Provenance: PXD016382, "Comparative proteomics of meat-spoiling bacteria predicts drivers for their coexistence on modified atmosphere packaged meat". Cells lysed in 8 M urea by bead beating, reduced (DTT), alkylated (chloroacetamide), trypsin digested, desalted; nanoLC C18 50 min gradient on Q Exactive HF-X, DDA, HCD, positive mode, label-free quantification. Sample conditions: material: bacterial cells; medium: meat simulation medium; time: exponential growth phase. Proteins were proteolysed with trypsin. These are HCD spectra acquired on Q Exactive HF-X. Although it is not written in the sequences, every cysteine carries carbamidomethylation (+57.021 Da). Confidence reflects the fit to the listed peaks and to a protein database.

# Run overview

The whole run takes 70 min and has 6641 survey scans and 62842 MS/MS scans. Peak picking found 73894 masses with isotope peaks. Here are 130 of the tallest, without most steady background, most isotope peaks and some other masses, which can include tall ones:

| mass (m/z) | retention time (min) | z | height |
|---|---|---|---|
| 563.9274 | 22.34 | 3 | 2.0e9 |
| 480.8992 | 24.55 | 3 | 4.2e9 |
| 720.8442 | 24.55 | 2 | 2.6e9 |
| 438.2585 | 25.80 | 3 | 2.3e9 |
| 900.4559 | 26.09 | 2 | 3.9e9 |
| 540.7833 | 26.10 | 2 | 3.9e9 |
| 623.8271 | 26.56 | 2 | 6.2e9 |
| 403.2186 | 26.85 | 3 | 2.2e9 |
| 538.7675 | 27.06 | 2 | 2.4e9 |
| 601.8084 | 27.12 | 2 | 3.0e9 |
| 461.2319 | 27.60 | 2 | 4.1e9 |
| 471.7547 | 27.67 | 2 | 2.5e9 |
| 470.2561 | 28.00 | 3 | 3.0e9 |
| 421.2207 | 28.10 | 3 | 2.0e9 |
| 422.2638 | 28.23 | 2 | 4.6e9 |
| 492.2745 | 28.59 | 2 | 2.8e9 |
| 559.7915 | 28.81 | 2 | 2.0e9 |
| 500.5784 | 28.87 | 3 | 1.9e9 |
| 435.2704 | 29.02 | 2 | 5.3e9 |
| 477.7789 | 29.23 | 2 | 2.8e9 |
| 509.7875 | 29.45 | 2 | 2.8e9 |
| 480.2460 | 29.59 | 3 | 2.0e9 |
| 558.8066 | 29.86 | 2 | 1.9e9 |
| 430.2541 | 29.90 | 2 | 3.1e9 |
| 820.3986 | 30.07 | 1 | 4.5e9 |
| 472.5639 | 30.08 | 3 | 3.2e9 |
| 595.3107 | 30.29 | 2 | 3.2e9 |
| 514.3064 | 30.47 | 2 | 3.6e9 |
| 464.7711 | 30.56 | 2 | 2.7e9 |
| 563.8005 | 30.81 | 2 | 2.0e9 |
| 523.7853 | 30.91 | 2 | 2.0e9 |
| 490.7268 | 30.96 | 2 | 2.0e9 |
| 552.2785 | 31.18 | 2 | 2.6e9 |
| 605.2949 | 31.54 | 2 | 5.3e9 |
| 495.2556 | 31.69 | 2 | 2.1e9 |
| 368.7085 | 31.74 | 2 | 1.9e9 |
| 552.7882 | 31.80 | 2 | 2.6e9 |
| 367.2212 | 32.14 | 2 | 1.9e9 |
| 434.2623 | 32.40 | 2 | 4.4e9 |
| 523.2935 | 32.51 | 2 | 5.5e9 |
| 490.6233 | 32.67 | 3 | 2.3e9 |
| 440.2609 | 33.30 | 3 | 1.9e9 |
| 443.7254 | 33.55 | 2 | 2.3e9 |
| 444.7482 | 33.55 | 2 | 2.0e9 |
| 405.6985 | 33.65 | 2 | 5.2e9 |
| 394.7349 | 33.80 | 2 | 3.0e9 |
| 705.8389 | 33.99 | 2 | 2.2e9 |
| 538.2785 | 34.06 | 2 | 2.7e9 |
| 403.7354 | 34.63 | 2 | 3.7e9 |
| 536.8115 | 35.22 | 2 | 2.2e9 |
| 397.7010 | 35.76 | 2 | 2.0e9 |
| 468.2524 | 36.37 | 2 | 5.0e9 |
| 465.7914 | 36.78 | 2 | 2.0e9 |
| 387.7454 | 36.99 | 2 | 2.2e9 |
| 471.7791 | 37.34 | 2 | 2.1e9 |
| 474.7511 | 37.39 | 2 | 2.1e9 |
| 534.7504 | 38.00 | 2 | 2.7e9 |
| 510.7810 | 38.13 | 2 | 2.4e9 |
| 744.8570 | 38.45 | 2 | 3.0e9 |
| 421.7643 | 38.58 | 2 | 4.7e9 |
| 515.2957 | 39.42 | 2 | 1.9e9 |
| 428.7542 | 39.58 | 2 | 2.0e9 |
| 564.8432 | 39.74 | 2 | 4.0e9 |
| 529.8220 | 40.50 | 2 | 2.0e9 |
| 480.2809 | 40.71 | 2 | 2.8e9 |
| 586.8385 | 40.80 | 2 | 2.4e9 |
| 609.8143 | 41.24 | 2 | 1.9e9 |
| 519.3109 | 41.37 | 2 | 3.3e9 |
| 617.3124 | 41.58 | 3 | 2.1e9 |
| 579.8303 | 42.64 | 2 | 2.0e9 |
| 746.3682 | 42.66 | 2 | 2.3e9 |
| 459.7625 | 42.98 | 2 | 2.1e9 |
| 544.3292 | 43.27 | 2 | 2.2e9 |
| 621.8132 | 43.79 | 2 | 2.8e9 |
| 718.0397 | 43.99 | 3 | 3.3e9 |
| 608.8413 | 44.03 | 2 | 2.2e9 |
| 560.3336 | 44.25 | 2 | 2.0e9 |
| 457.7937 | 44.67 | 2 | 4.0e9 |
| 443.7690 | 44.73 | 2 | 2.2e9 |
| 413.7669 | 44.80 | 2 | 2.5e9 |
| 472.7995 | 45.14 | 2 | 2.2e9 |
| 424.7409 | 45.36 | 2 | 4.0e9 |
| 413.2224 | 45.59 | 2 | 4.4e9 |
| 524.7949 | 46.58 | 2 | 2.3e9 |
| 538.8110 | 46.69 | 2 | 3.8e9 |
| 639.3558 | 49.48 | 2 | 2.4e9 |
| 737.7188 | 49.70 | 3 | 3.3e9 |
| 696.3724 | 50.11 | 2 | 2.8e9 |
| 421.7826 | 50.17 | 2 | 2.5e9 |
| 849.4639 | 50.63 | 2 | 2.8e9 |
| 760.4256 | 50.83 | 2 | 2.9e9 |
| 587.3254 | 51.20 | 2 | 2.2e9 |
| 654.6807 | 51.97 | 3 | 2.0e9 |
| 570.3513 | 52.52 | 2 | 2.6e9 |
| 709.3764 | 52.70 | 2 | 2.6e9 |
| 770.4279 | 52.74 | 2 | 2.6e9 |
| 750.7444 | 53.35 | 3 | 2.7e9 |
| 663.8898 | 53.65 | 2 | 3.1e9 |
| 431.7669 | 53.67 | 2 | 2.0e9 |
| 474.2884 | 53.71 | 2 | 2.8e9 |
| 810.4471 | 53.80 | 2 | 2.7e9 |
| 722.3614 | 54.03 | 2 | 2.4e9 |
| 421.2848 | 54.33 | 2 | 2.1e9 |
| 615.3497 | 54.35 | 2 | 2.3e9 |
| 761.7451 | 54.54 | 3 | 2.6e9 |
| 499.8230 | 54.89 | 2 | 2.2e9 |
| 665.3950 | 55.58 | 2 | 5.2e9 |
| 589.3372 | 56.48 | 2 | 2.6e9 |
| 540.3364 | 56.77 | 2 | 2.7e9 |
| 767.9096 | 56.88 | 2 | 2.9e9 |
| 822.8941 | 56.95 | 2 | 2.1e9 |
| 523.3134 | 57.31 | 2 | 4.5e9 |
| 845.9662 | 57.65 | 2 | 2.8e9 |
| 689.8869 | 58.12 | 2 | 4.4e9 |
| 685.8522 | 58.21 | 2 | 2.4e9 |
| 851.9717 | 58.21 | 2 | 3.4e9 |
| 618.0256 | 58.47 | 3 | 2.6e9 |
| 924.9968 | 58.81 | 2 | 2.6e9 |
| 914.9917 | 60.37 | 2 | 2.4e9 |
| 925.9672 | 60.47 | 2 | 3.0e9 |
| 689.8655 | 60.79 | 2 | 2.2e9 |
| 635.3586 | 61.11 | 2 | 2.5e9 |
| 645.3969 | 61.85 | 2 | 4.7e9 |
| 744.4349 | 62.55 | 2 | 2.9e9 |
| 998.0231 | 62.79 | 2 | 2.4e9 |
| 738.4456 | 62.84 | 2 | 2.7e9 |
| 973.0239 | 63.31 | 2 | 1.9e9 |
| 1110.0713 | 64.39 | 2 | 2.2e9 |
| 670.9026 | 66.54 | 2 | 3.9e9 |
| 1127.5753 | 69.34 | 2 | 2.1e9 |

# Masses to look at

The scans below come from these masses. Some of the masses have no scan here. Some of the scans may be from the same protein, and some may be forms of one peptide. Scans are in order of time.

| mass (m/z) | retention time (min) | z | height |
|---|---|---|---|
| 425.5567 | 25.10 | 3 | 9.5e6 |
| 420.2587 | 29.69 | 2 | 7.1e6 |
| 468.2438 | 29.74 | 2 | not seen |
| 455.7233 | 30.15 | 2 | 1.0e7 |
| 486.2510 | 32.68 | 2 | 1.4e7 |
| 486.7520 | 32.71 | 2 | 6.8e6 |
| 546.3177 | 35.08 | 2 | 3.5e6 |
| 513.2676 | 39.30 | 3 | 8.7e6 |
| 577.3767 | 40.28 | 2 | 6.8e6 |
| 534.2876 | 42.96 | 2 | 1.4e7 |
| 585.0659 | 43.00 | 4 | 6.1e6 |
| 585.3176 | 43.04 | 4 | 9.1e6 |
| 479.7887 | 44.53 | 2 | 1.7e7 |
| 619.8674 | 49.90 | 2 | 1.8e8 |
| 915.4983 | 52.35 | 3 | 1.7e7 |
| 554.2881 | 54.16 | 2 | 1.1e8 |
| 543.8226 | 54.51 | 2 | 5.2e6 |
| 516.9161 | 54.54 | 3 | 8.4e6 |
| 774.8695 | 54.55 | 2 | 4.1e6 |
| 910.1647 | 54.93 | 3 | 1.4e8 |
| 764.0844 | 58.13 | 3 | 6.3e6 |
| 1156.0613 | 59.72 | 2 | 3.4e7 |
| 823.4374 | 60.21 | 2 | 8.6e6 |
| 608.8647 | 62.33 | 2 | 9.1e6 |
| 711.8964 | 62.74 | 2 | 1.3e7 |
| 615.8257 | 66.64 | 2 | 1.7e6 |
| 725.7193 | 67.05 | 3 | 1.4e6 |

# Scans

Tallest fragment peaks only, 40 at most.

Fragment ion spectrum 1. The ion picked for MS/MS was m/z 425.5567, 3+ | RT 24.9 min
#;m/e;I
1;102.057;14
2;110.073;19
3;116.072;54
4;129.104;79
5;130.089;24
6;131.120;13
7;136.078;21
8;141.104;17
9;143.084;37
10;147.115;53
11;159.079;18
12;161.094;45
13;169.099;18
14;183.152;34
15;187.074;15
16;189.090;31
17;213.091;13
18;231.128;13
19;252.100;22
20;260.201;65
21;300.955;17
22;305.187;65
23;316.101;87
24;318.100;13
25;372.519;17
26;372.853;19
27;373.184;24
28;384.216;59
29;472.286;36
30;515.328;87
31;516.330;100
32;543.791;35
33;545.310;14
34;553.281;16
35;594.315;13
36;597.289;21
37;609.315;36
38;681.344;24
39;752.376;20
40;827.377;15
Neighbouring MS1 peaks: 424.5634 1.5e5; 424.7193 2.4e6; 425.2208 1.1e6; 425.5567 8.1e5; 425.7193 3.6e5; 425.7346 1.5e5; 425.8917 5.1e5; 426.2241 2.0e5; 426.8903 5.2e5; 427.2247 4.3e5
Peptide call: STGEYKHPDLK - 99%
Protein: Helix-turn-helix domain-containing protein (RAK27_15050, A0AAW9JZB7)
Fragment matches:
y1-H2O+ 129.104
y2+ 260.201
y1+ 147.115
a2+ 161.094
y4+ 472.286
y9++ 543.791
b2+ 189.090
y1-NH3+ 130.089
Imm-Y 136.078
Imm-H 110.073
Imm-E 102.057
y10++ 594.315

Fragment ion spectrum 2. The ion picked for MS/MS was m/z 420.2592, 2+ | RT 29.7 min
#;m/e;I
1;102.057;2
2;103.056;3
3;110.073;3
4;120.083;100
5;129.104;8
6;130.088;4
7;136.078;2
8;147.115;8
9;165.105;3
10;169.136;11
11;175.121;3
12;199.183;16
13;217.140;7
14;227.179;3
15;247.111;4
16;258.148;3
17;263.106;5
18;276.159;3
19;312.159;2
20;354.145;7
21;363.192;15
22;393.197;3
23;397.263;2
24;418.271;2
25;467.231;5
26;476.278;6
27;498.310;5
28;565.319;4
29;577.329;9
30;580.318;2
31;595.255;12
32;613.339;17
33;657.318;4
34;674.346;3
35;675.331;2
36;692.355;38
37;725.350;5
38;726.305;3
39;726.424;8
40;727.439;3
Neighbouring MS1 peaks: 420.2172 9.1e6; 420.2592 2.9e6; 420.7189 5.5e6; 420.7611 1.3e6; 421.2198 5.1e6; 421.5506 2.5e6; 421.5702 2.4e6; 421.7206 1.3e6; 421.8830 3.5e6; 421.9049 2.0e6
Peptide call: IIDTHIK - 95%
Protein: Response regulator transcription factor (RAK27_12860, A0AAW9JSP6)
Fragment matches:
y5+ 613.339
a2+ 199.183
y6+ 726.424
y1-H2O+ 129.104
y1+ 147.115
y4+ 498.310
y1-NH3+ 130.088
Imm-H 110.073
b2+ 227.179
b5+ 580.318
y3+ 397.263
Likely co-fragmented peptide: FDTISEK/2 at m/z 420.22, with b2+ 263.106, y2+ 276.159, y3+ 363.192, y4+ 476.278, y5+ 577.329, y6+ 692.355

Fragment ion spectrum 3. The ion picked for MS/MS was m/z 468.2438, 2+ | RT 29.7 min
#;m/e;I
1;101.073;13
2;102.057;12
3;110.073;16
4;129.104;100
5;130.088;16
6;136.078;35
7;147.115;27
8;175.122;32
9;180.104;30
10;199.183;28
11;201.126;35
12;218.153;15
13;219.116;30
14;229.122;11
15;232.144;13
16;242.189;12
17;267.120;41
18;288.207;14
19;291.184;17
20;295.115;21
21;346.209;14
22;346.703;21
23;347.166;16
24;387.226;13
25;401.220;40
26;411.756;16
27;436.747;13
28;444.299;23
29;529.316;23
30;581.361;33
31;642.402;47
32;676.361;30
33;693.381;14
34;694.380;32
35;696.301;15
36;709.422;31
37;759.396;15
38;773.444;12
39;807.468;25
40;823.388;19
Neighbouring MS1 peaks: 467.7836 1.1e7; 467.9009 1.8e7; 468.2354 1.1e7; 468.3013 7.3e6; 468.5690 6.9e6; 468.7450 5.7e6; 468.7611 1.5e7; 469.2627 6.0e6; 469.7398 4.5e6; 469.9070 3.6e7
Peptide call: KSDEDTLK - 30%
Protein: Lipoprotein (MX635_10120, A0AAW8RCM2), if the peptide is right
Fragment matches:
y1+ 147.115
y1-NH3+ 130.088

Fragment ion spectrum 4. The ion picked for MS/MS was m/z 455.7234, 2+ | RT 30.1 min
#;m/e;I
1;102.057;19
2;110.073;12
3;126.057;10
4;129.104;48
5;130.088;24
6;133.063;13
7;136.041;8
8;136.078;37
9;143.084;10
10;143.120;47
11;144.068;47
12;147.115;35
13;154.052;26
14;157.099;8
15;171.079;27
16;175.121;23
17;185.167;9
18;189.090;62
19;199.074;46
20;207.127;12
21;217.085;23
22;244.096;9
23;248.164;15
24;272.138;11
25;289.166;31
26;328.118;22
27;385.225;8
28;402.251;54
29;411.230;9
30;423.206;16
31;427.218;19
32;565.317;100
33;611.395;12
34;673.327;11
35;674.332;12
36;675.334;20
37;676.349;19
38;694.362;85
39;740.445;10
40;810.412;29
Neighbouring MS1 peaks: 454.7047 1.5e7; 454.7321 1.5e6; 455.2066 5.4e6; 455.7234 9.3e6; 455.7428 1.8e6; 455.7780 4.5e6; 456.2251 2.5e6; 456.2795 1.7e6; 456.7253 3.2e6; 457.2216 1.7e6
Peptide call: DTEYLNR - 99%
Protein: Helix-turn-helix domain-containing protein (RAK27_15050, A0AAW9JZB7)
Fragment matches:
y4+ 565.317
y5+ 694.362
a2+ 189.090
y3+ 402.251
b2-H2O+ 199.074
Imm-Y 136.078
y2+ 289.166
b2+ 217.085
y1+ 175.121
b3-H2O+ 328.118
Imm-E 102.057
y5-H2O+ 676.349
y2-NH3+ 272.138
y3-NH3+ 385.225

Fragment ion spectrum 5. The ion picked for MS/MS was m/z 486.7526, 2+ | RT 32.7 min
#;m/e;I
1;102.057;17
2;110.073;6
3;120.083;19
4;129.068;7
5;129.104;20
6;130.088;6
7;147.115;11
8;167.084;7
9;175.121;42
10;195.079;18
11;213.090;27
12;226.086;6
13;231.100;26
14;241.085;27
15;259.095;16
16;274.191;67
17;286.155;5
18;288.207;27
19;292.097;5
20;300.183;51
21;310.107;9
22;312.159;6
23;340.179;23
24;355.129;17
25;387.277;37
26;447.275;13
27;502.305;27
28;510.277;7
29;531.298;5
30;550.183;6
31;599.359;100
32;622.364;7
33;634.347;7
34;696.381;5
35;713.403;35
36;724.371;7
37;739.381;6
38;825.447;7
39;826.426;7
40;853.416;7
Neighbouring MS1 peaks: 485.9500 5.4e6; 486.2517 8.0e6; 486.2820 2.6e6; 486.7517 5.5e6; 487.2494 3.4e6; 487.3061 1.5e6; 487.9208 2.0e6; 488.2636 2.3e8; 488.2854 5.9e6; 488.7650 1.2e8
Peptide call: EENPDVLR picked at isotope +1 - 99%
Protein: Helix-turn-helix domain-containing protein (RAK27_15050, A0AAW9JZB7)
Fragment matches:
y5+ 599.359
y5++ 300.183
y1+ 175.121
y3+ 387.277
y6+ 713.403
b2-H2O+ 241.085
y2+ 288.207
int(PD) 213.090
y4+ 502.305
a2+ 231.100
a1+ 102.057
b3-H2O+ 355.129
b2+ 259.095
int(PDV) 312.159
y6-NH3+ 696.381

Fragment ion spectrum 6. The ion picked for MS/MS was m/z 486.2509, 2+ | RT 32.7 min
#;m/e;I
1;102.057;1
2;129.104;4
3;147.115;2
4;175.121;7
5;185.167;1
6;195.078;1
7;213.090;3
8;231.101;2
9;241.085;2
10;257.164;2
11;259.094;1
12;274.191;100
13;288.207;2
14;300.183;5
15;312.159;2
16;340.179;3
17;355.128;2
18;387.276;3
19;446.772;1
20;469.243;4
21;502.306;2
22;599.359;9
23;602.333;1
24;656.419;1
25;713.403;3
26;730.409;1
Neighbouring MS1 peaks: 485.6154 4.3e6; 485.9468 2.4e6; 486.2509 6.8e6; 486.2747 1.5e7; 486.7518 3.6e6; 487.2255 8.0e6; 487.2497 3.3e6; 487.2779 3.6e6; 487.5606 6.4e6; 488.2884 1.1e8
Peptide call: EENPDVLR - 99%
Protein: Helix-turn-helix domain-containing protein (RAK27_15050, A0AAW9JZB7)
Fragment matches:
y5+ 599.359
y1+ 175.121
y5++ 300.183
y6+ 713.403
y3+ 387.276
y2+ 288.207
b2-H2O+ 241.085
y4+ 502.306
b3-H2O+ 355.128
a2+ 231.101
int(PDV) 312.159
a1+ 102.057
b2+ 259.094

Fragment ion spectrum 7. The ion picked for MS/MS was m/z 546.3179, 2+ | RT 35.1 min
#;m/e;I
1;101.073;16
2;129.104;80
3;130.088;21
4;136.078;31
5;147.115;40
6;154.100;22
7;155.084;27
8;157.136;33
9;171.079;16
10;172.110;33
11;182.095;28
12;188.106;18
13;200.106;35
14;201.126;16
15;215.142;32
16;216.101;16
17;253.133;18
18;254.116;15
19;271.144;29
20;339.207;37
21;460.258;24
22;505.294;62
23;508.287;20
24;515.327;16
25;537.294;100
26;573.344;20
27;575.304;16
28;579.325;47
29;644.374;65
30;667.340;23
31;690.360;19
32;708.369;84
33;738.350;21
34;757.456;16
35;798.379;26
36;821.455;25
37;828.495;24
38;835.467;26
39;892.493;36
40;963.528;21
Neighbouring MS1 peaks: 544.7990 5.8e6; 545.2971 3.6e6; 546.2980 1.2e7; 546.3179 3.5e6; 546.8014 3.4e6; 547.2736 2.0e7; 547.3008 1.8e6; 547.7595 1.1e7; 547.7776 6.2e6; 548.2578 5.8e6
Peptide call: KQFLIGEEK - 98%
Protein: Helix-turn-helix domain-containing protein (RAK27_15050, A0AAW9JZB7)
Fragment matches:
precursor-H2O++ 537.294
y1+ 147.115
y7+ 835.467
y8+ 963.528
y1-NH3+ 130.088
y5+ 575.304

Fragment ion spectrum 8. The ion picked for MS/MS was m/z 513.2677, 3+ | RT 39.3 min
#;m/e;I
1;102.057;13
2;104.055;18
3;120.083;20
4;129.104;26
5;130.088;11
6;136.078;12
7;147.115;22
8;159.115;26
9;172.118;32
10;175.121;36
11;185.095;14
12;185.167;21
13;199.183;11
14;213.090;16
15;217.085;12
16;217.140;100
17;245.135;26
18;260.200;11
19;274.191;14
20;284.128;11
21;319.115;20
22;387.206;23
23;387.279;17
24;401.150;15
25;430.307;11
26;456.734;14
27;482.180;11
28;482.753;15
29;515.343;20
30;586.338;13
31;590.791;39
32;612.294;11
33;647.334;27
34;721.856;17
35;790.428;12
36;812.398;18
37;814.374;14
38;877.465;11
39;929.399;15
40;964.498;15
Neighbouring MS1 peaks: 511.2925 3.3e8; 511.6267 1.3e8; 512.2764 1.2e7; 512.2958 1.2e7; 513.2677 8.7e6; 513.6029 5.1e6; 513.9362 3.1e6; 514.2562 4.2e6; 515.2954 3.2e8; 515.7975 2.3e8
Peptide call: MIISESSGFAKPDR - 99%
Protein: HAD family hydrolase (RAK27_05710, A0AAW9K4G5)
Fragment matches:
a2+ 217.140
y11++ 590.791
y1+ 175.121
y12++ 647.334
b2+ 245.135
y3+ 387.206
Imm-F 120.083
Imm-M 104.055
int(PD) 213.090
y9++ 482.753
y9+ 964.498
int(PD-CO) 185.095
y5+ 586.338
Imm-E 102.057
y7+ 790.428
int(SE) 217.085
y8+ 877.465

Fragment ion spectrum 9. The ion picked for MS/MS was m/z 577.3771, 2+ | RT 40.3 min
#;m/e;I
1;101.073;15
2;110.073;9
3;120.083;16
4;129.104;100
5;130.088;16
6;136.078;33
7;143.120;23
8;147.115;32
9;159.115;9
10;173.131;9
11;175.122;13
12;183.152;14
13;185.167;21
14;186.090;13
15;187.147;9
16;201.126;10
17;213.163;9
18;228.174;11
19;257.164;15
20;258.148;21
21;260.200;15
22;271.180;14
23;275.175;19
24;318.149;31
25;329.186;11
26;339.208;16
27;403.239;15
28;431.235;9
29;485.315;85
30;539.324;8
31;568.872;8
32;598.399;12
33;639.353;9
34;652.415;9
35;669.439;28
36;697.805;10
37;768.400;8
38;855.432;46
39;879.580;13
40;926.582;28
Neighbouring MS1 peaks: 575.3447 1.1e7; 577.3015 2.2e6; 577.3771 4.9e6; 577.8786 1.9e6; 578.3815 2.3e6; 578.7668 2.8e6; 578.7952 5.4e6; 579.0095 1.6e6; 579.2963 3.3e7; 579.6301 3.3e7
Peptide call: KVTNLIPIQK - 99%
Protein: Helix-turn-helix domain-containing protein (RAK27_15050, A0AAW9JZB7)
Fragment matches:
y1-H2O+ 129.104
y4+ 485.315
y1+ 147.115
y8+ 926.582
b6+ 669.439
y2-NH3+ 258.148
y2+ 275.175
int(PIQ) 339.208
y1-NH3+ 130.088
Imm-Q 101.073
y2-H2O+ 257.164
b8+ 879.580
y5+ 598.399
b2+ 228.174
int(TNL) 329.186
b6-NH3+ 652.415
b5-NH3+ 539.324

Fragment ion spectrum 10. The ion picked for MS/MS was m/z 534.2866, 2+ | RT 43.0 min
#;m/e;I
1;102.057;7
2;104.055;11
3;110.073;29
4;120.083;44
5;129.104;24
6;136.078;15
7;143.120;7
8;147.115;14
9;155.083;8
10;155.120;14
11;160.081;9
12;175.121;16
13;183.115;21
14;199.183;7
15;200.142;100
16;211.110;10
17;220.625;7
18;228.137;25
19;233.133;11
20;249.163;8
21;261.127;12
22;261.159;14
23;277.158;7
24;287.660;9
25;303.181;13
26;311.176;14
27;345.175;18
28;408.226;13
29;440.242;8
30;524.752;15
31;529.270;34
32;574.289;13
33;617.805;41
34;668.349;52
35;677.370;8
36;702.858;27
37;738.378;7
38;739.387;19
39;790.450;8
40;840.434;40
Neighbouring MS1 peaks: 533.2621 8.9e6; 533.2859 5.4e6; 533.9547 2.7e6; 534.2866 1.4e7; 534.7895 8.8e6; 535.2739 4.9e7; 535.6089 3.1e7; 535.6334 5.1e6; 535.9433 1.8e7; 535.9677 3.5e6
Peptide call: NLTAPYFNK - 99%
Protein: Helix-turn-helix domain-containing protein (RAK27_15050, A0AAW9JZB7)
Fragment matches:
a2+ 200.142
y5+ 668.349
Imm-F 120.083
y7+ 840.434
b2+ 228.137
y1-H2O+ 129.104
y6+ 739.387
Imm-Y 136.078
y1+ 147.115
y2+ 261.159
b3-H2O+ 311.176
y3+ 408.226
int(PY) 261.127
int(PY-CO) 233.133
b2-NH3+ 211.110

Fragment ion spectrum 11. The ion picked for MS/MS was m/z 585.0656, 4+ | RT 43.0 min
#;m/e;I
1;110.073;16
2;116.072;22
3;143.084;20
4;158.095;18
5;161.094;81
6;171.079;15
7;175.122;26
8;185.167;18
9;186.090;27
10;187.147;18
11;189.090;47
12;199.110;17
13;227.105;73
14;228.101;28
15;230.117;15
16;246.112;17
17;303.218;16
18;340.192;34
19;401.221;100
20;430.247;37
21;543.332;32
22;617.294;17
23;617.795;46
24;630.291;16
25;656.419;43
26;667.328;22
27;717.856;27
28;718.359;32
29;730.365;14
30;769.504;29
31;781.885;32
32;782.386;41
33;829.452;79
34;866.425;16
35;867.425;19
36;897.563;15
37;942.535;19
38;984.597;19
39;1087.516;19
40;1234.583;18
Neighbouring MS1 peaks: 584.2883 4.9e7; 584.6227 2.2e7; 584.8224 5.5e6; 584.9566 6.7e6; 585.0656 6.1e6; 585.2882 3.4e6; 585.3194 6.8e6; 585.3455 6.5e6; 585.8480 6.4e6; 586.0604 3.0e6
Peptide call: LTASHQPTETIEIDGINVDKR - 45%
Protein: Response regulator transcription factor (RAK27_11260, A0AAW9K4X4), if the peptide is right
Fragment matches:
y3-NH3+ 401.221
b7-NH3+ 718.359
y1+ 175.122
y1-NH3+ 158.095
a2+ 187.147
Imm-H 110.073
y2+ 303.218

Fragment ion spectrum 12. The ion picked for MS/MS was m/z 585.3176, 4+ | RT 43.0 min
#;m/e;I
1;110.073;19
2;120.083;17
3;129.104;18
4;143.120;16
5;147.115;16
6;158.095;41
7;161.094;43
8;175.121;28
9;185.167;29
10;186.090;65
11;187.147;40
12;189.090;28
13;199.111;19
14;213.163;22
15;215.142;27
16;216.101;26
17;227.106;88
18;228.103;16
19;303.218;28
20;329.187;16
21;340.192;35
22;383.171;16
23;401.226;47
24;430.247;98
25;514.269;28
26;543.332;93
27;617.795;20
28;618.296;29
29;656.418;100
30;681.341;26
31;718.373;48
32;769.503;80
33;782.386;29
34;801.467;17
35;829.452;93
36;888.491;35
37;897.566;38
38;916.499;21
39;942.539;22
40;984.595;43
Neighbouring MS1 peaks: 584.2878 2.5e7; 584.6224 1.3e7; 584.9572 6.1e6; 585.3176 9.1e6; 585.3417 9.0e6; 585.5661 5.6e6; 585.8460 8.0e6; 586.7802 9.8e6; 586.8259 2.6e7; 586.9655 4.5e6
Peptide call: LTASHQPTETIEIDGINVDKR picked at isotope +1 - 80%
Protein: Response regulator transcription factor (RAK27_11260, A0AAW9K4X4), if the peptide is right
Fragment matches:
y1-NH3+ 158.095
a2+ 187.147
y1+ 175.121
y2+ 303.218
b2+ 215.142
y8+ 916.499
Imm-H 110.073
y7+ 801.467

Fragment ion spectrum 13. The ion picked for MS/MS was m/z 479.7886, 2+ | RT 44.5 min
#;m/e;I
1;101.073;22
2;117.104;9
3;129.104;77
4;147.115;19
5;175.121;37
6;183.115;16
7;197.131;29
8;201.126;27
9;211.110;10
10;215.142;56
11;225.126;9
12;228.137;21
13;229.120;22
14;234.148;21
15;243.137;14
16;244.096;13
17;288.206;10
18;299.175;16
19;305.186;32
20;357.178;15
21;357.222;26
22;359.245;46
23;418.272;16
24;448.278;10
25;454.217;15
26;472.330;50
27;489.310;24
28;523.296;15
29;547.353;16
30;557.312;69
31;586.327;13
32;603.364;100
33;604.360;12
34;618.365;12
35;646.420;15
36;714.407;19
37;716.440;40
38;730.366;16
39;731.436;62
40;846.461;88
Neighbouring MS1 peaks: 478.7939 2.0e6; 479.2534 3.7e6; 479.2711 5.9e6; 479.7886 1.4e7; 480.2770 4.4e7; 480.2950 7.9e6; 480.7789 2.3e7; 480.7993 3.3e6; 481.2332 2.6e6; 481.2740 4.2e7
Peptide call: ELLNALASK - 99%
Protein: HAD family hydrolase (RAK27_05710, A0AAW9K4G5)
Fragment matches:
y1-H2O+ 129.104
a2+ 215.142
y7+ 716.440
y3+ 305.186
y4-NH3++ 201.126
y5+ 489.310
y2+ 234.148
y1+ 147.115
y4+ 418.272
int(LNA) 299.175
b5-H2O+ 523.296
b2+ 243.137
y6-NH3+ 586.327
b2-H2O+ 225.126
Likely co-fragmented peptide: IDQMIALR/2 at m/z 480.28, with y1+ 175.121, b2+ 229.120, y2+ 288.206, y3+ 359.245, y4+ 472.330, y6+ 731.436, y7+ 846.461

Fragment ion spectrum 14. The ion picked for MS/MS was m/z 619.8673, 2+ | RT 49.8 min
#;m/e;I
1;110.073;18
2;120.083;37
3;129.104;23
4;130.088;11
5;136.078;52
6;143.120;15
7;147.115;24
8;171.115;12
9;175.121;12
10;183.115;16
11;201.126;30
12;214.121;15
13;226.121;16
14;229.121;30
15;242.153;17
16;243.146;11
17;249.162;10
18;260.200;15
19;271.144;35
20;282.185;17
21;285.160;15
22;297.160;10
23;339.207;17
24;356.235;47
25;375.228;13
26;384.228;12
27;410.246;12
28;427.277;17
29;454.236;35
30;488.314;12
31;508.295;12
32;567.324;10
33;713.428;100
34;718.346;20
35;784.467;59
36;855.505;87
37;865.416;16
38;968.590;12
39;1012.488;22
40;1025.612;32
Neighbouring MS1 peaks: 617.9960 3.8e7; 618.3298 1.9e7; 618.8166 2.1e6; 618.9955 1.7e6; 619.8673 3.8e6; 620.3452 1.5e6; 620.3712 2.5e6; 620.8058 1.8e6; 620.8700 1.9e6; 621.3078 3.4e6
Peptide call: GGVGLAAPQLDIK - 99%
Protein: a variant or close relative of Peptide deformylase (def, A0AAW9JYB0)
Fragment matches:
y6+ 713.428
y8+ 855.505
y7+ 784.467
a5+ 356.235
int(PQLD) 454.236
b4+ 271.144
y10+ 1025.612
int(LD-CO) 201.126
int(LD) 229.121
y1+ 147.115
y1-H2O+ 129.104
int(QL) 242.153
int(PQL) 339.207
int(PQ) 226.121
b3+ 214.121
y2+ 260.200
int(GL-CO) 143.120
y3+ 375.228
int(GL) 171.115
y4+ 488.314
y9+ 968.590
int(APQL) 410.246
b5+ 384.228
b7-H2O+ 508.295
y1-NH3+ 130.088
int(PQLDI) 567.324
int(APQ) 297.160

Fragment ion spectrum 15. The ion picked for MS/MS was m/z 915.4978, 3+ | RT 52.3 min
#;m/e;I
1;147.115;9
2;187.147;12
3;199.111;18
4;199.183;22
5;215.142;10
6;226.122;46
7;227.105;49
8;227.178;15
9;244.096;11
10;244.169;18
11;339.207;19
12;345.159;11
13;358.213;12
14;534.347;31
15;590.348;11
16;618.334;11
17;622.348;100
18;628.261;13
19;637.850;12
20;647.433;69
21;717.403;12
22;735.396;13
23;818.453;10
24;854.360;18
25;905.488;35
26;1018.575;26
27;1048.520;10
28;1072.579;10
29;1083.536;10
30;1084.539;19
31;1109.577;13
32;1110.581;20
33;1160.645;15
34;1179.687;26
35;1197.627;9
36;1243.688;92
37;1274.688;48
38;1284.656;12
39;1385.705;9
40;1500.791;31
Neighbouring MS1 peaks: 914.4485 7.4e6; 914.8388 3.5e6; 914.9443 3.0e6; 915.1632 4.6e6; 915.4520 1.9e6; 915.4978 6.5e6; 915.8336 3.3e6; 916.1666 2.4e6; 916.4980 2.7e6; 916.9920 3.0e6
Peptide call: IIAVHIPGTEENPEPQLSTVM[+15.9949]INPK picked at isotope +1 - 99%
Protein: Peptide deformylase (def, A0AAW9JYB0)
Fragment matches:
y11++ 622.348
y11+ 1243.688
b6+ 647.433
int(PE) 227.105
b12+ 1274.688
int(PQ) 226.122
y8+ 905.488
b5+ 534.347
b14+ 1500.791
y9+ 1018.575
y11-CH4SO+ 1179.687
a2+ 199.183
int(PQL) 339.207
y2+ 244.169
int(PE-CO) 199.111
b2+ 227.178
b11+ 1160.645
y13++ 735.396
int(PGTEEN) 628.261
y3+ 358.213
b12++ 637.850
y6+ 717.403
y11-CH4SO++ 590.348
int(EN) 244.096
y5+ 618.334
y7+ 818.453
y1+ 147.115

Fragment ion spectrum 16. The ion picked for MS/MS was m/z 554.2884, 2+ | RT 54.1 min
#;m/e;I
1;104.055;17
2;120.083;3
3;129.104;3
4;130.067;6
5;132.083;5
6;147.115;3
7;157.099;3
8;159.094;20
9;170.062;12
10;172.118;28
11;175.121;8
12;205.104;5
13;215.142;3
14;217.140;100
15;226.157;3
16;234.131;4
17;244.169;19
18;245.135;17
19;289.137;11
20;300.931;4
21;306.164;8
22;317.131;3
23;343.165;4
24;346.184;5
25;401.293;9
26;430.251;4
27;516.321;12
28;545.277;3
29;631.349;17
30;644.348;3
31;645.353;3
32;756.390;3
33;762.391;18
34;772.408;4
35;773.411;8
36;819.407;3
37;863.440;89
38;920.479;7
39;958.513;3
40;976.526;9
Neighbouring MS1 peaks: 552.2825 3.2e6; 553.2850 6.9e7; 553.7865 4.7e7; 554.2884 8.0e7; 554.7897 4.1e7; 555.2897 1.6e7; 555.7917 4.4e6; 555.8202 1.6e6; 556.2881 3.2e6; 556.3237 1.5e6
Peptide call: MITMDDIIR - 99%
Protein: Peptide deformylase (def, A0AAW9JYB0)
Fragment matches:
a2+ 217.140
y7+ 863.440
y6+ 762.391
b2+ 245.135
Imm-M 104.055
y5+ 631.349
y4+ 516.321
y8+ 976.526
y3+ 401.293
y1+ 175.121
b3+ 346.184
int(IT) 215.142
y8-H2O+ 958.513
precursor-H2O++ 545.277

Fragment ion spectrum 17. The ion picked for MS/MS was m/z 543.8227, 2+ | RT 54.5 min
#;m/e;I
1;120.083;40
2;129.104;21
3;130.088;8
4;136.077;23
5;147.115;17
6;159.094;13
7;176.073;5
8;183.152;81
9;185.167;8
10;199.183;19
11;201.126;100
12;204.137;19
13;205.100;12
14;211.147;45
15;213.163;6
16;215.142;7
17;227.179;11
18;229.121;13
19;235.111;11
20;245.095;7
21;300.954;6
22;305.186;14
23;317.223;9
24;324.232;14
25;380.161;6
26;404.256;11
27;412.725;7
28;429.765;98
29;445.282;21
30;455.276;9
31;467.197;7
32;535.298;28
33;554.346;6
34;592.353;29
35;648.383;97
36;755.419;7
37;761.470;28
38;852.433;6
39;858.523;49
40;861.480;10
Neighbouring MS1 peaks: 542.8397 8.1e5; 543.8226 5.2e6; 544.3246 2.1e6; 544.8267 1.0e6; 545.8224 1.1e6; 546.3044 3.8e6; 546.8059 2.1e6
Peptide call: DIPIIMVSAK - 99%
Protein: Response regulator transcription factor (RAK27_11260, A0AAW9K4X4)
Fragment matches:
a2+ 201.126
y8++ 429.765
y6+ 648.383
int(IP-CO) 183.152
y8+ 858.523
int(IP) 211.147
y7+ 761.470
y5+ 535.298
y1-H2O+ 129.104
int(II-CO) 199.183
y1+ 147.115
int(IPI) 324.232
y3+ 305.186
b2+ 229.121
y4+ 404.256
int(II) 227.179
int(PIIM) 455.276
y1-NH3+ 130.088
int(PIIMV) 554.346

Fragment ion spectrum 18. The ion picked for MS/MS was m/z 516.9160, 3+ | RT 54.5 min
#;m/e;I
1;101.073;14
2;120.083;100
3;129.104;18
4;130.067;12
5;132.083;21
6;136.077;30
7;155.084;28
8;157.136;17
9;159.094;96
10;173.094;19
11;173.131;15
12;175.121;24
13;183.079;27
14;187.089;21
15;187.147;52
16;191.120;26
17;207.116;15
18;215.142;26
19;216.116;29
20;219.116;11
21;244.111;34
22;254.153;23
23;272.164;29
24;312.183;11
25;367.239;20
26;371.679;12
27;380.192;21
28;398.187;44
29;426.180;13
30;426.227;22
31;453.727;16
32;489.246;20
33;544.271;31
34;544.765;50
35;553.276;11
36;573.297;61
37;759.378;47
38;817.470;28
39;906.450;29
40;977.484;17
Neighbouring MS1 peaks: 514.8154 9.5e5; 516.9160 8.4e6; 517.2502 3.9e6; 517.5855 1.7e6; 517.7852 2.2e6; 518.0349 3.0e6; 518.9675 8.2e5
Peptide call: EAGWQAFWFNHR - 99%
Protein: HAD family hydrolase (RAK27_05710, A0AAW9K4G5)
Fragment matches:
Imm-F 120.083
Imm-W 159.094
y4+ 573.297
y8-NH3++ 544.765
y5+ 759.378
int(GW) 244.111
y6+ 906.450
int(GW-CO) 216.116
b2-H2O+ 183.079
int(AF-CO) 191.120
y1+ 175.121
y3+ 426.227
y5++ 380.192
y7++ 489.246
a2+ 173.094
y7+ 977.484
y6++ 453.727
Imm-Q 101.073
b4-H2O+ 426.180
y5-NH3++ 371.679
int(AF) 219.116
y2+ 312.183
y8++ 553.276

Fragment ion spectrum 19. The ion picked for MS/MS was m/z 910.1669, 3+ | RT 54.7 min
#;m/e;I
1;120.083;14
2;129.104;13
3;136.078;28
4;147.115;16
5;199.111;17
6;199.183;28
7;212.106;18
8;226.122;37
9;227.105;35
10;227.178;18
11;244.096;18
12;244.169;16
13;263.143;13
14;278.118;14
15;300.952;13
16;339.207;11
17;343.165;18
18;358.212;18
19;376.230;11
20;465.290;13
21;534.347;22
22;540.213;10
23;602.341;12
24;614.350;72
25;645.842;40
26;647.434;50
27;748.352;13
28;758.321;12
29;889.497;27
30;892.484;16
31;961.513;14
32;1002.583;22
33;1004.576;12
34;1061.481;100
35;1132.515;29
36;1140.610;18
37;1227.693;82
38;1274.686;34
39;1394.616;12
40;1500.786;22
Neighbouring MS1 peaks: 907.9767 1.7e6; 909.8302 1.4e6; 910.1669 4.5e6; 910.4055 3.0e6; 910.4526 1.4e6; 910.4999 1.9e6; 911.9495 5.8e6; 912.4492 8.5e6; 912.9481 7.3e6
Peptide call: IIAVHIPGTEENPEPQLSTVMINPK picked at isotope +1 - 90%
Protein: Peptide deformylase (def, A0AAW9JYB0)
Fragment matches:
y11+ 1227.693
y11++ 614.350
b6+ 647.434
int(PQ) 226.122
int(PE) 227.105
b12+ 1274.686
a2+ 199.183
y8+ 889.497
y9+ 1002.583
b14+ 1500.786
b5+ 534.347
int(EN) 244.096
y3+ 358.212
int(NP) 212.106
b2+ 227.178
int(PE-CO) 199.111
y1+ 147.115
y2+ 244.169
y1-H2O+ 129.104
y5+ 602.341
int(PQL) 339.207

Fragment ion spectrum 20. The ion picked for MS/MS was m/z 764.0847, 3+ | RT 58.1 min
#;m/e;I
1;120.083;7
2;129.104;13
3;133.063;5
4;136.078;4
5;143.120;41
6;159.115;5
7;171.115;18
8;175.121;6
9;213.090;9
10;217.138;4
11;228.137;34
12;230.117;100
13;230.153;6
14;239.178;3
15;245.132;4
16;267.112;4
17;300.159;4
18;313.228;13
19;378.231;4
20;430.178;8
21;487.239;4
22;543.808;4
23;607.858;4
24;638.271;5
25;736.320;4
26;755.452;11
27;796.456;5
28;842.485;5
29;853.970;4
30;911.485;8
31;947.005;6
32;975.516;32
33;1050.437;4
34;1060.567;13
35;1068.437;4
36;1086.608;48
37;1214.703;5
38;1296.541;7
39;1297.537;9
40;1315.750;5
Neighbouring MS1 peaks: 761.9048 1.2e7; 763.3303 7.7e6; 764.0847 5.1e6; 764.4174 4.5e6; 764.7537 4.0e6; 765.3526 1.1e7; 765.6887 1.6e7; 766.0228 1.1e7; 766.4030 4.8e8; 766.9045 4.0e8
Peptide call: GLGLGADDYLTKPFSPGELIAR - 99%
Protein: Response regulator transcription factor (RAK27_11260, A0AAW9K4X4)
Fragment matches:
y10+ 1086.608
a2+ 143.120
b3+ 228.137
y18++ 975.516
b2+ 171.115
y20++ 1060.567
y7+ 755.452
y16++ 911.485
Imm-F 120.083
y17++ 947.005
int(TK) 230.153
y1+ 175.121
y11+ 1214.703
y12+ 1315.750
y8+ 842.485
y14++ 796.456
int(GEL) 300.159
Imm-Y 136.078
y11++ 607.858
y10++ 543.808
int(PF) 245.132
y15++ 853.970
y7++ 378.231
int(PF-CO) 217.138

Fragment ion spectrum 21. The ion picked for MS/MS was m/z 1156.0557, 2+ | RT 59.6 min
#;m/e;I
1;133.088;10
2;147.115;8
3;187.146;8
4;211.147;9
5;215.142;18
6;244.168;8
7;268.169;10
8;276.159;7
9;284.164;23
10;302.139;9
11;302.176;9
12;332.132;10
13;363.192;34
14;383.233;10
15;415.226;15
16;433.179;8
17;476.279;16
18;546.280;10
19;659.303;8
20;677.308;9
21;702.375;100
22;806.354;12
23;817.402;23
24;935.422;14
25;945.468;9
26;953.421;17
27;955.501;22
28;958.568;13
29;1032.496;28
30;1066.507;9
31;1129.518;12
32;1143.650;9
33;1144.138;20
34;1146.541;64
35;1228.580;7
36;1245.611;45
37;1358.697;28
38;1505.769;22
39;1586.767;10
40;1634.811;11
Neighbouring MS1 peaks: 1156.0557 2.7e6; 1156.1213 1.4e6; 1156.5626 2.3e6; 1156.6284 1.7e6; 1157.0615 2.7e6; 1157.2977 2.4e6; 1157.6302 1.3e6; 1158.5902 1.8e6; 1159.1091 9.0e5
Peptide call: LTAEMMEFLVNSQDPELSEK - 90%
Protein: Peptide deformylase (def, A0AAW9JYB0)
Fragment matches:
y6+ 702.375
y10+ 1146.541
y11+ 1245.611
y3+ 363.192
y9+ 1032.496
y12+ 1358.697
y7+ 817.402
y13+ 1505.769
b2+ 215.142
b8+ 953.421
y4+ 476.279
b4+ 415.226
b7+ 806.354
y10-NH3+ 1129.518
y14+ 1634.811
int(AEM) 332.132
b3-H2O+ 268.169
y8+ 945.468
b9+ 1066.507
int(TAE) 302.139
b6+ 677.308
int(TAEM) 433.179
y1+ 147.115
b6-H2O+ 659.303
a2+ 187.146
y2+ 276.159
y11-NH3+ 1228.580

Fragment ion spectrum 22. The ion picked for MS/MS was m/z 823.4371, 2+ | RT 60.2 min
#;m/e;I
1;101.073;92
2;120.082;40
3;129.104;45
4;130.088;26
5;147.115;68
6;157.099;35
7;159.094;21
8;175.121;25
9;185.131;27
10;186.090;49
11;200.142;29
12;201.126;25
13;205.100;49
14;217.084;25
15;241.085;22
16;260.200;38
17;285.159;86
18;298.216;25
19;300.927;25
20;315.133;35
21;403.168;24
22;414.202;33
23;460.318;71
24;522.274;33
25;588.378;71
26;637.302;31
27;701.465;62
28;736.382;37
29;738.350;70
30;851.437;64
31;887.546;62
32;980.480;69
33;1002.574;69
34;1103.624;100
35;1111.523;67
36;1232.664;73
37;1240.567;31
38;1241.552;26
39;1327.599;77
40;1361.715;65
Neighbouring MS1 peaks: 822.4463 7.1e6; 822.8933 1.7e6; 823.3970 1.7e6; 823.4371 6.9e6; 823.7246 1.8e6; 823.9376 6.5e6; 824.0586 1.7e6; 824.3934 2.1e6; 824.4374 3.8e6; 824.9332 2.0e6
Peptide call: VGQEETDWIQSLIK - 99%
Protein: Helix-turn-helix domain-containing protein (RAK27_15050, A0AAW9JZB7)
Fragment matches:
y9+ 1103.624
Imm-Q 101.073
b3+ 285.159
y10+ 1232.664
y4+ 460.318
y5+ 588.378
y8+ 1002.574
y1+ 147.115
y11+ 1361.715
y7+ 887.546
y6+ 701.465
int(GQ) 186.090
a2+ 129.104
y2+ 260.200
y12-H2O++ 736.382
int(GQE) 315.133
b2+ 157.099
b4+ 414.202
y1-NH3+ 130.088
int(TD) 217.084
int(SL) 201.126
int(TDW) 403.168
Imm-W 159.094
Likely co-fragmented peptide: FGISEMEITDEAFR/2 at m/z 822.90, with y1+ 175.121, b2+ 205.100, y4+ 522.274, y5+ 637.302, y6+ 738.350, y7+ 851.437, y8+ 980.480, y9+ 1111.523, y10+ 1240.567, y11+ 1327.599

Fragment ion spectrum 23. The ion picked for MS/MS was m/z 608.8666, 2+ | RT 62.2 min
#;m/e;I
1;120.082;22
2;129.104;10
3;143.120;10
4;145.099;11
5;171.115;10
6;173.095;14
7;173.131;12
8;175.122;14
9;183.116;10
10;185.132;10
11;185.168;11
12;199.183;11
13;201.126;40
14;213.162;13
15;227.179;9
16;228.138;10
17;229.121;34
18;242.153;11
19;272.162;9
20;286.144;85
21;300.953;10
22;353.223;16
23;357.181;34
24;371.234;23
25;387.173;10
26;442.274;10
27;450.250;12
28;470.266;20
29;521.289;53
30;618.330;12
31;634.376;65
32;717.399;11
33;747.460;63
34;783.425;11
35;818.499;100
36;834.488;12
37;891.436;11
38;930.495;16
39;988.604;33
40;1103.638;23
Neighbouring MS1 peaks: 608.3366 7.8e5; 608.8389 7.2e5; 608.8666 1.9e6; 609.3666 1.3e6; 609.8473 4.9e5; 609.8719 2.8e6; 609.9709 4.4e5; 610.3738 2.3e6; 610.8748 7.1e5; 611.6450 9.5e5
Peptide call: IDGLALLAQFR - 99%
Protein: Response regulator transcription factor (RAK27_12860, A0AAW9JSP6)
Fragment matches:
y7+ 818.499
b3+ 286.144
y5+ 634.376
y6+ 747.460
y4+ 521.289
a2+ 201.126
b2+ 229.121
int(DGLA) 357.181
y9+ 988.604
y10+ 1103.638
Imm-F 120.082
b5+ 470.266
y1+ 175.122
y3+ 450.250
int(GLA) 242.153
int(LL-CO) 199.183
a5+ 442.274
int(GL) 171.115
int(GL-CO) 143.120
int(LA) 185.132
int(LL) 227.179

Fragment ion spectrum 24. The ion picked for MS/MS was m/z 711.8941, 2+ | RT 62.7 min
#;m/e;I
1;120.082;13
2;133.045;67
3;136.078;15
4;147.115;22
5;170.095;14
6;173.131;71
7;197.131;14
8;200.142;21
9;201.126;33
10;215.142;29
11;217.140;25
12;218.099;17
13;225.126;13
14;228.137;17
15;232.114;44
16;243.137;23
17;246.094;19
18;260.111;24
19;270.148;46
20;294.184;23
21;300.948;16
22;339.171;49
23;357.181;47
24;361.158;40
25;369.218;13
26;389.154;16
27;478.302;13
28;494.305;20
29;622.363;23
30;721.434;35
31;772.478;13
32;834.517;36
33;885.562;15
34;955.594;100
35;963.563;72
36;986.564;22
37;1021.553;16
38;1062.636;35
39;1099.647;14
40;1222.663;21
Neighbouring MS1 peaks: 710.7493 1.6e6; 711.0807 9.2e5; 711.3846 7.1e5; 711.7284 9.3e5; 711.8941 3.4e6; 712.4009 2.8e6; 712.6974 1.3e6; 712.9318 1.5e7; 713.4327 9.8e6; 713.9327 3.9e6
Peptide call: SLCVELVQSIFK - 99%
Protein: Helix-turn-helix domain-containing protein (RAK27_15050, A0AAW9JZB7)
Fragment matches:
y8+ 963.563
a2+ 173.131
Imm-C(cam) 133.045
b3+ 361.158
y7+ 834.517
y6+ 721.434
y9+ 1062.636
b2+ 201.126
y5+ 622.363
y2+ 294.184
y1+ 147.115
y10+ 1222.663
y4+ 494.305
int(CVE) 389.154
Imm-F 120.082

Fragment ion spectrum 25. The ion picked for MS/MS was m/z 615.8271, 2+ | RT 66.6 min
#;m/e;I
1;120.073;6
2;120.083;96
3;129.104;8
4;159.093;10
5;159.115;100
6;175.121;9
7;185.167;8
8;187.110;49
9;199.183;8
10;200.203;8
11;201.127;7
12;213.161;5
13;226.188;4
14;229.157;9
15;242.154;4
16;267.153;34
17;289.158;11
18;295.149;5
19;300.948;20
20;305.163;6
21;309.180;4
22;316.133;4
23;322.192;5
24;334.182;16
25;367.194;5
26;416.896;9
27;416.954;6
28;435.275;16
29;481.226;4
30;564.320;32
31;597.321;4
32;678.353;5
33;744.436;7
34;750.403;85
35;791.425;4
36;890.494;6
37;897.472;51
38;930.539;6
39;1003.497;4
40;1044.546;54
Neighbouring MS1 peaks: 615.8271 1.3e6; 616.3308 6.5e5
Peptide call: SVFFWEIFR - 99%
Protein: Helix-turn-helix domain-containing protein (RAK27_15050, A0AAW9JZB7)
Fragment matches:
a2+ 159.115
Imm-F 120.083
y5+ 750.403
y7+ 1044.546
y6+ 897.472
b2+ 187.110
int(FF-CO) 267.153
y4+ 564.320
b3+ 334.182
y3+ 435.275
Imm-W 159.093
y1+ 175.121
y2-NH3+ 305.163
int(FF) 295.149
y5-NH3++ 367.194
y2+ 322.192
int(FFW) 481.226
int(WE) 316.133

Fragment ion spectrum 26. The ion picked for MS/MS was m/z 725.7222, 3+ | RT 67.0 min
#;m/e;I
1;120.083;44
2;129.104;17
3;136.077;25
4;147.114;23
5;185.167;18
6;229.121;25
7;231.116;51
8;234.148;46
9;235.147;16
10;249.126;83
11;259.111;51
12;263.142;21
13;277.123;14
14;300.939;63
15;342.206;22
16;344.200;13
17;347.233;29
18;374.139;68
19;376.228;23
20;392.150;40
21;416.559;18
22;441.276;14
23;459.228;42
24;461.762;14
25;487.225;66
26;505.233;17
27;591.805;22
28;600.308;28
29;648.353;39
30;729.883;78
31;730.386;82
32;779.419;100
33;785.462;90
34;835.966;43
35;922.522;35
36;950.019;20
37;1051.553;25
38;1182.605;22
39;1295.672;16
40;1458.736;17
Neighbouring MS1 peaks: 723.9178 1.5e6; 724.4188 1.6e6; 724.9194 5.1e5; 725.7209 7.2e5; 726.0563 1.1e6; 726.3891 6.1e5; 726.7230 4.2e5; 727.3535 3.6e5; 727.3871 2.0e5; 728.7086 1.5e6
Peptide call: EFDLLVYLMEHPNQVLSK - 99%
Protein: Response regulator transcription factor (RAK27_11260, A0AAW9K4X4)
Fragment matches:
y13++ 779.419
y7+ 785.462
a2+ 249.126
y12++ iso1 730.386
y12++ 729.883
b3-H2O+ 374.139
b4-H2O+ 487.225
b2-H2O+ 259.111
y2+ 234.148
Imm-F 120.083
y14++ 835.966
b3+ 392.150
y11++ 648.353
y8+ 922.522
y3+ 347.233
b5-H2O+ 600.308
Imm-Y 136.077
int(DL) 229.121
y9+ 1051.553
y1+ 147.114
int(LVY) 376.228
y10+ 1182.605
y10++ 591.805
int(DLL) 342.206
int(VY) 263.142
y16++ 950.019
y12+ 1458.736
y1-H2O+ 129.104
b4+ 505.233
int(VY-CO) 235.147
int(DLLV) 441.276
y8++ 461.762
b2+ 277.123

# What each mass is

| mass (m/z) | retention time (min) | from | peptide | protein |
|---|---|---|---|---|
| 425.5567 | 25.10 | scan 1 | STGEYKHPDLK | Helix-turn-helix domain-containing protein (A0AAW9JZB7) |
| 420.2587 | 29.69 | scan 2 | IIDTHIK | Response regulator transcription factor (A0AAW9JSP6) |
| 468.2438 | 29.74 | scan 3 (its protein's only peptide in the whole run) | KSDEDTLK (only a guess) | Lipoprotein (A0AAW8RCM2), if the peptide is right (rests on one peptide) |
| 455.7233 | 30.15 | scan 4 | DTEYLNR | Helix-turn-helix domain-containing protein (A0AAW9JZB7) |
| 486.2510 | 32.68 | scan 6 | EENPDVLR | Helix-turn-helix domain-containing protein (A0AAW9JZB7) |
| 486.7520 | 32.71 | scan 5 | EENPDVLR picked at isotope +1 | Helix-turn-helix domain-containing protein (A0AAW9JZB7) |
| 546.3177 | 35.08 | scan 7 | KQFLIGEEK | Helix-turn-helix domain-containing protein (A0AAW9JZB7) |
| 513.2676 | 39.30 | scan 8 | MIISESSGFAKPDR | HAD family hydrolase (A0AAW9K4G5) |
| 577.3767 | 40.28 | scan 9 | KVTNLIPIQK | Helix-turn-helix domain-containing protein (A0AAW9JZB7) |
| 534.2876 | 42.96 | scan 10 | NLTAPYFNK | Helix-turn-helix domain-containing protein (A0AAW9JZB7) |
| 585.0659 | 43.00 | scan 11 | LTASHQPTETIEIDGINVDKR (only a guess) | Response regulator transcription factor (A0AAW9K4X4), if the peptide is right |
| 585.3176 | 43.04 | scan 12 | LTASHQPTETIEIDGINVDKR picked at isotope +1 (uncertain) | Response regulator transcription factor (A0AAW9K4X4), if the peptide is right |
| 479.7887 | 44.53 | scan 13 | ELLNALASK | HAD family hydrolase (A0AAW9K4G5) |
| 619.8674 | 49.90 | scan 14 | GGVGLAAPQLDIK | a variant or close relative of def |
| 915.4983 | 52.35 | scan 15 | IIAVHIPGTEENPEPQLSTVM[+15.9949]INPK picked at isotope +1 | def |
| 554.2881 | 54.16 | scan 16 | MITMDDIIR | def |
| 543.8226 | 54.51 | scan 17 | DIPIIMVSAK | Response regulator transcription factor (A0AAW9K4X4) |
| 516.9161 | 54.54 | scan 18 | EAGWQAFWFNHR | HAD family hydrolase (A0AAW9K4G5) |
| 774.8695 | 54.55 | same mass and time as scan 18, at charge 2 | EAGWQAFWFNHR | HAD family hydrolase (A0AAW9K4G5) |
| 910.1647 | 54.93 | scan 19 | IIAVHIPGTEENPEPQLSTVMINPK picked at isotope +1 | def |
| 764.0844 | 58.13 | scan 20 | GLGLGADDYLTKPFSPGELIAR | Response regulator transcription factor (A0AAW9K4X4) |
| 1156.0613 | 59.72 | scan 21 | LTAEMMEFLVNSQDPELSEK | def |
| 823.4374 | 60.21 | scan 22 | VGQEETDWIQSLIK | Helix-turn-helix domain-containing protein (A0AAW9JZB7) |
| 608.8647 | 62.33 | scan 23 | IDGLALLAQFR | Response regulator transcription factor (A0AAW9JSP6) |
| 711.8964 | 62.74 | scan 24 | SLCVELVQSIFK | Helix-turn-helix domain-containing protein (A0AAW9JZB7) |
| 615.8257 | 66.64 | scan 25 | SVFFWEIFR | Helix-turn-helix domain-containing protein (A0AAW9JZB7) |
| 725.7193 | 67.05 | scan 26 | EFDLLVYLMEHPNQVLSK | Response regulator transcription factor (A0AAW9K4X4) |

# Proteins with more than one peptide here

- Scans 1, 4, 5, 6, 7, 9, 10, 22, 24 and 25: 9 peptides of Helix-turn-helix domain-containing protein (RAK27_15050, A0AAW9JZB7). These scans cover residues 92-103, 146-154, 161-187, 239-247, 273-282, 344-351 and 400-413 of its 479 residues.
- Scans 2 and 23: 2 peptides of Response regulator transcription factor (RAK27_12860, A0AAW9JSP6). These scans cover residues 59-69 and 192-198 of its 223 residues.
- Scans 8, 13 and 18: 3 peptides of HAD family hydrolase (RAK27_05710, A0AAW9K4G5). These scans cover residues 108-116, 150-163 and 196-207 of its 237 residues.
- Scans 14, 15, 16, 19 and 21: 4 peptides of Peptide deformylase (def, A0AAW9JYB0) or of its close relatives.
- Scans 17, 20 and 26: 3 peptides of Response regulator transcription factor (RAK27_11260, A0AAW9K4X4). These scans cover residues 72-81, 90-111 and 159-176 of its 231 residues. Scans 11 and 12 may belong here too.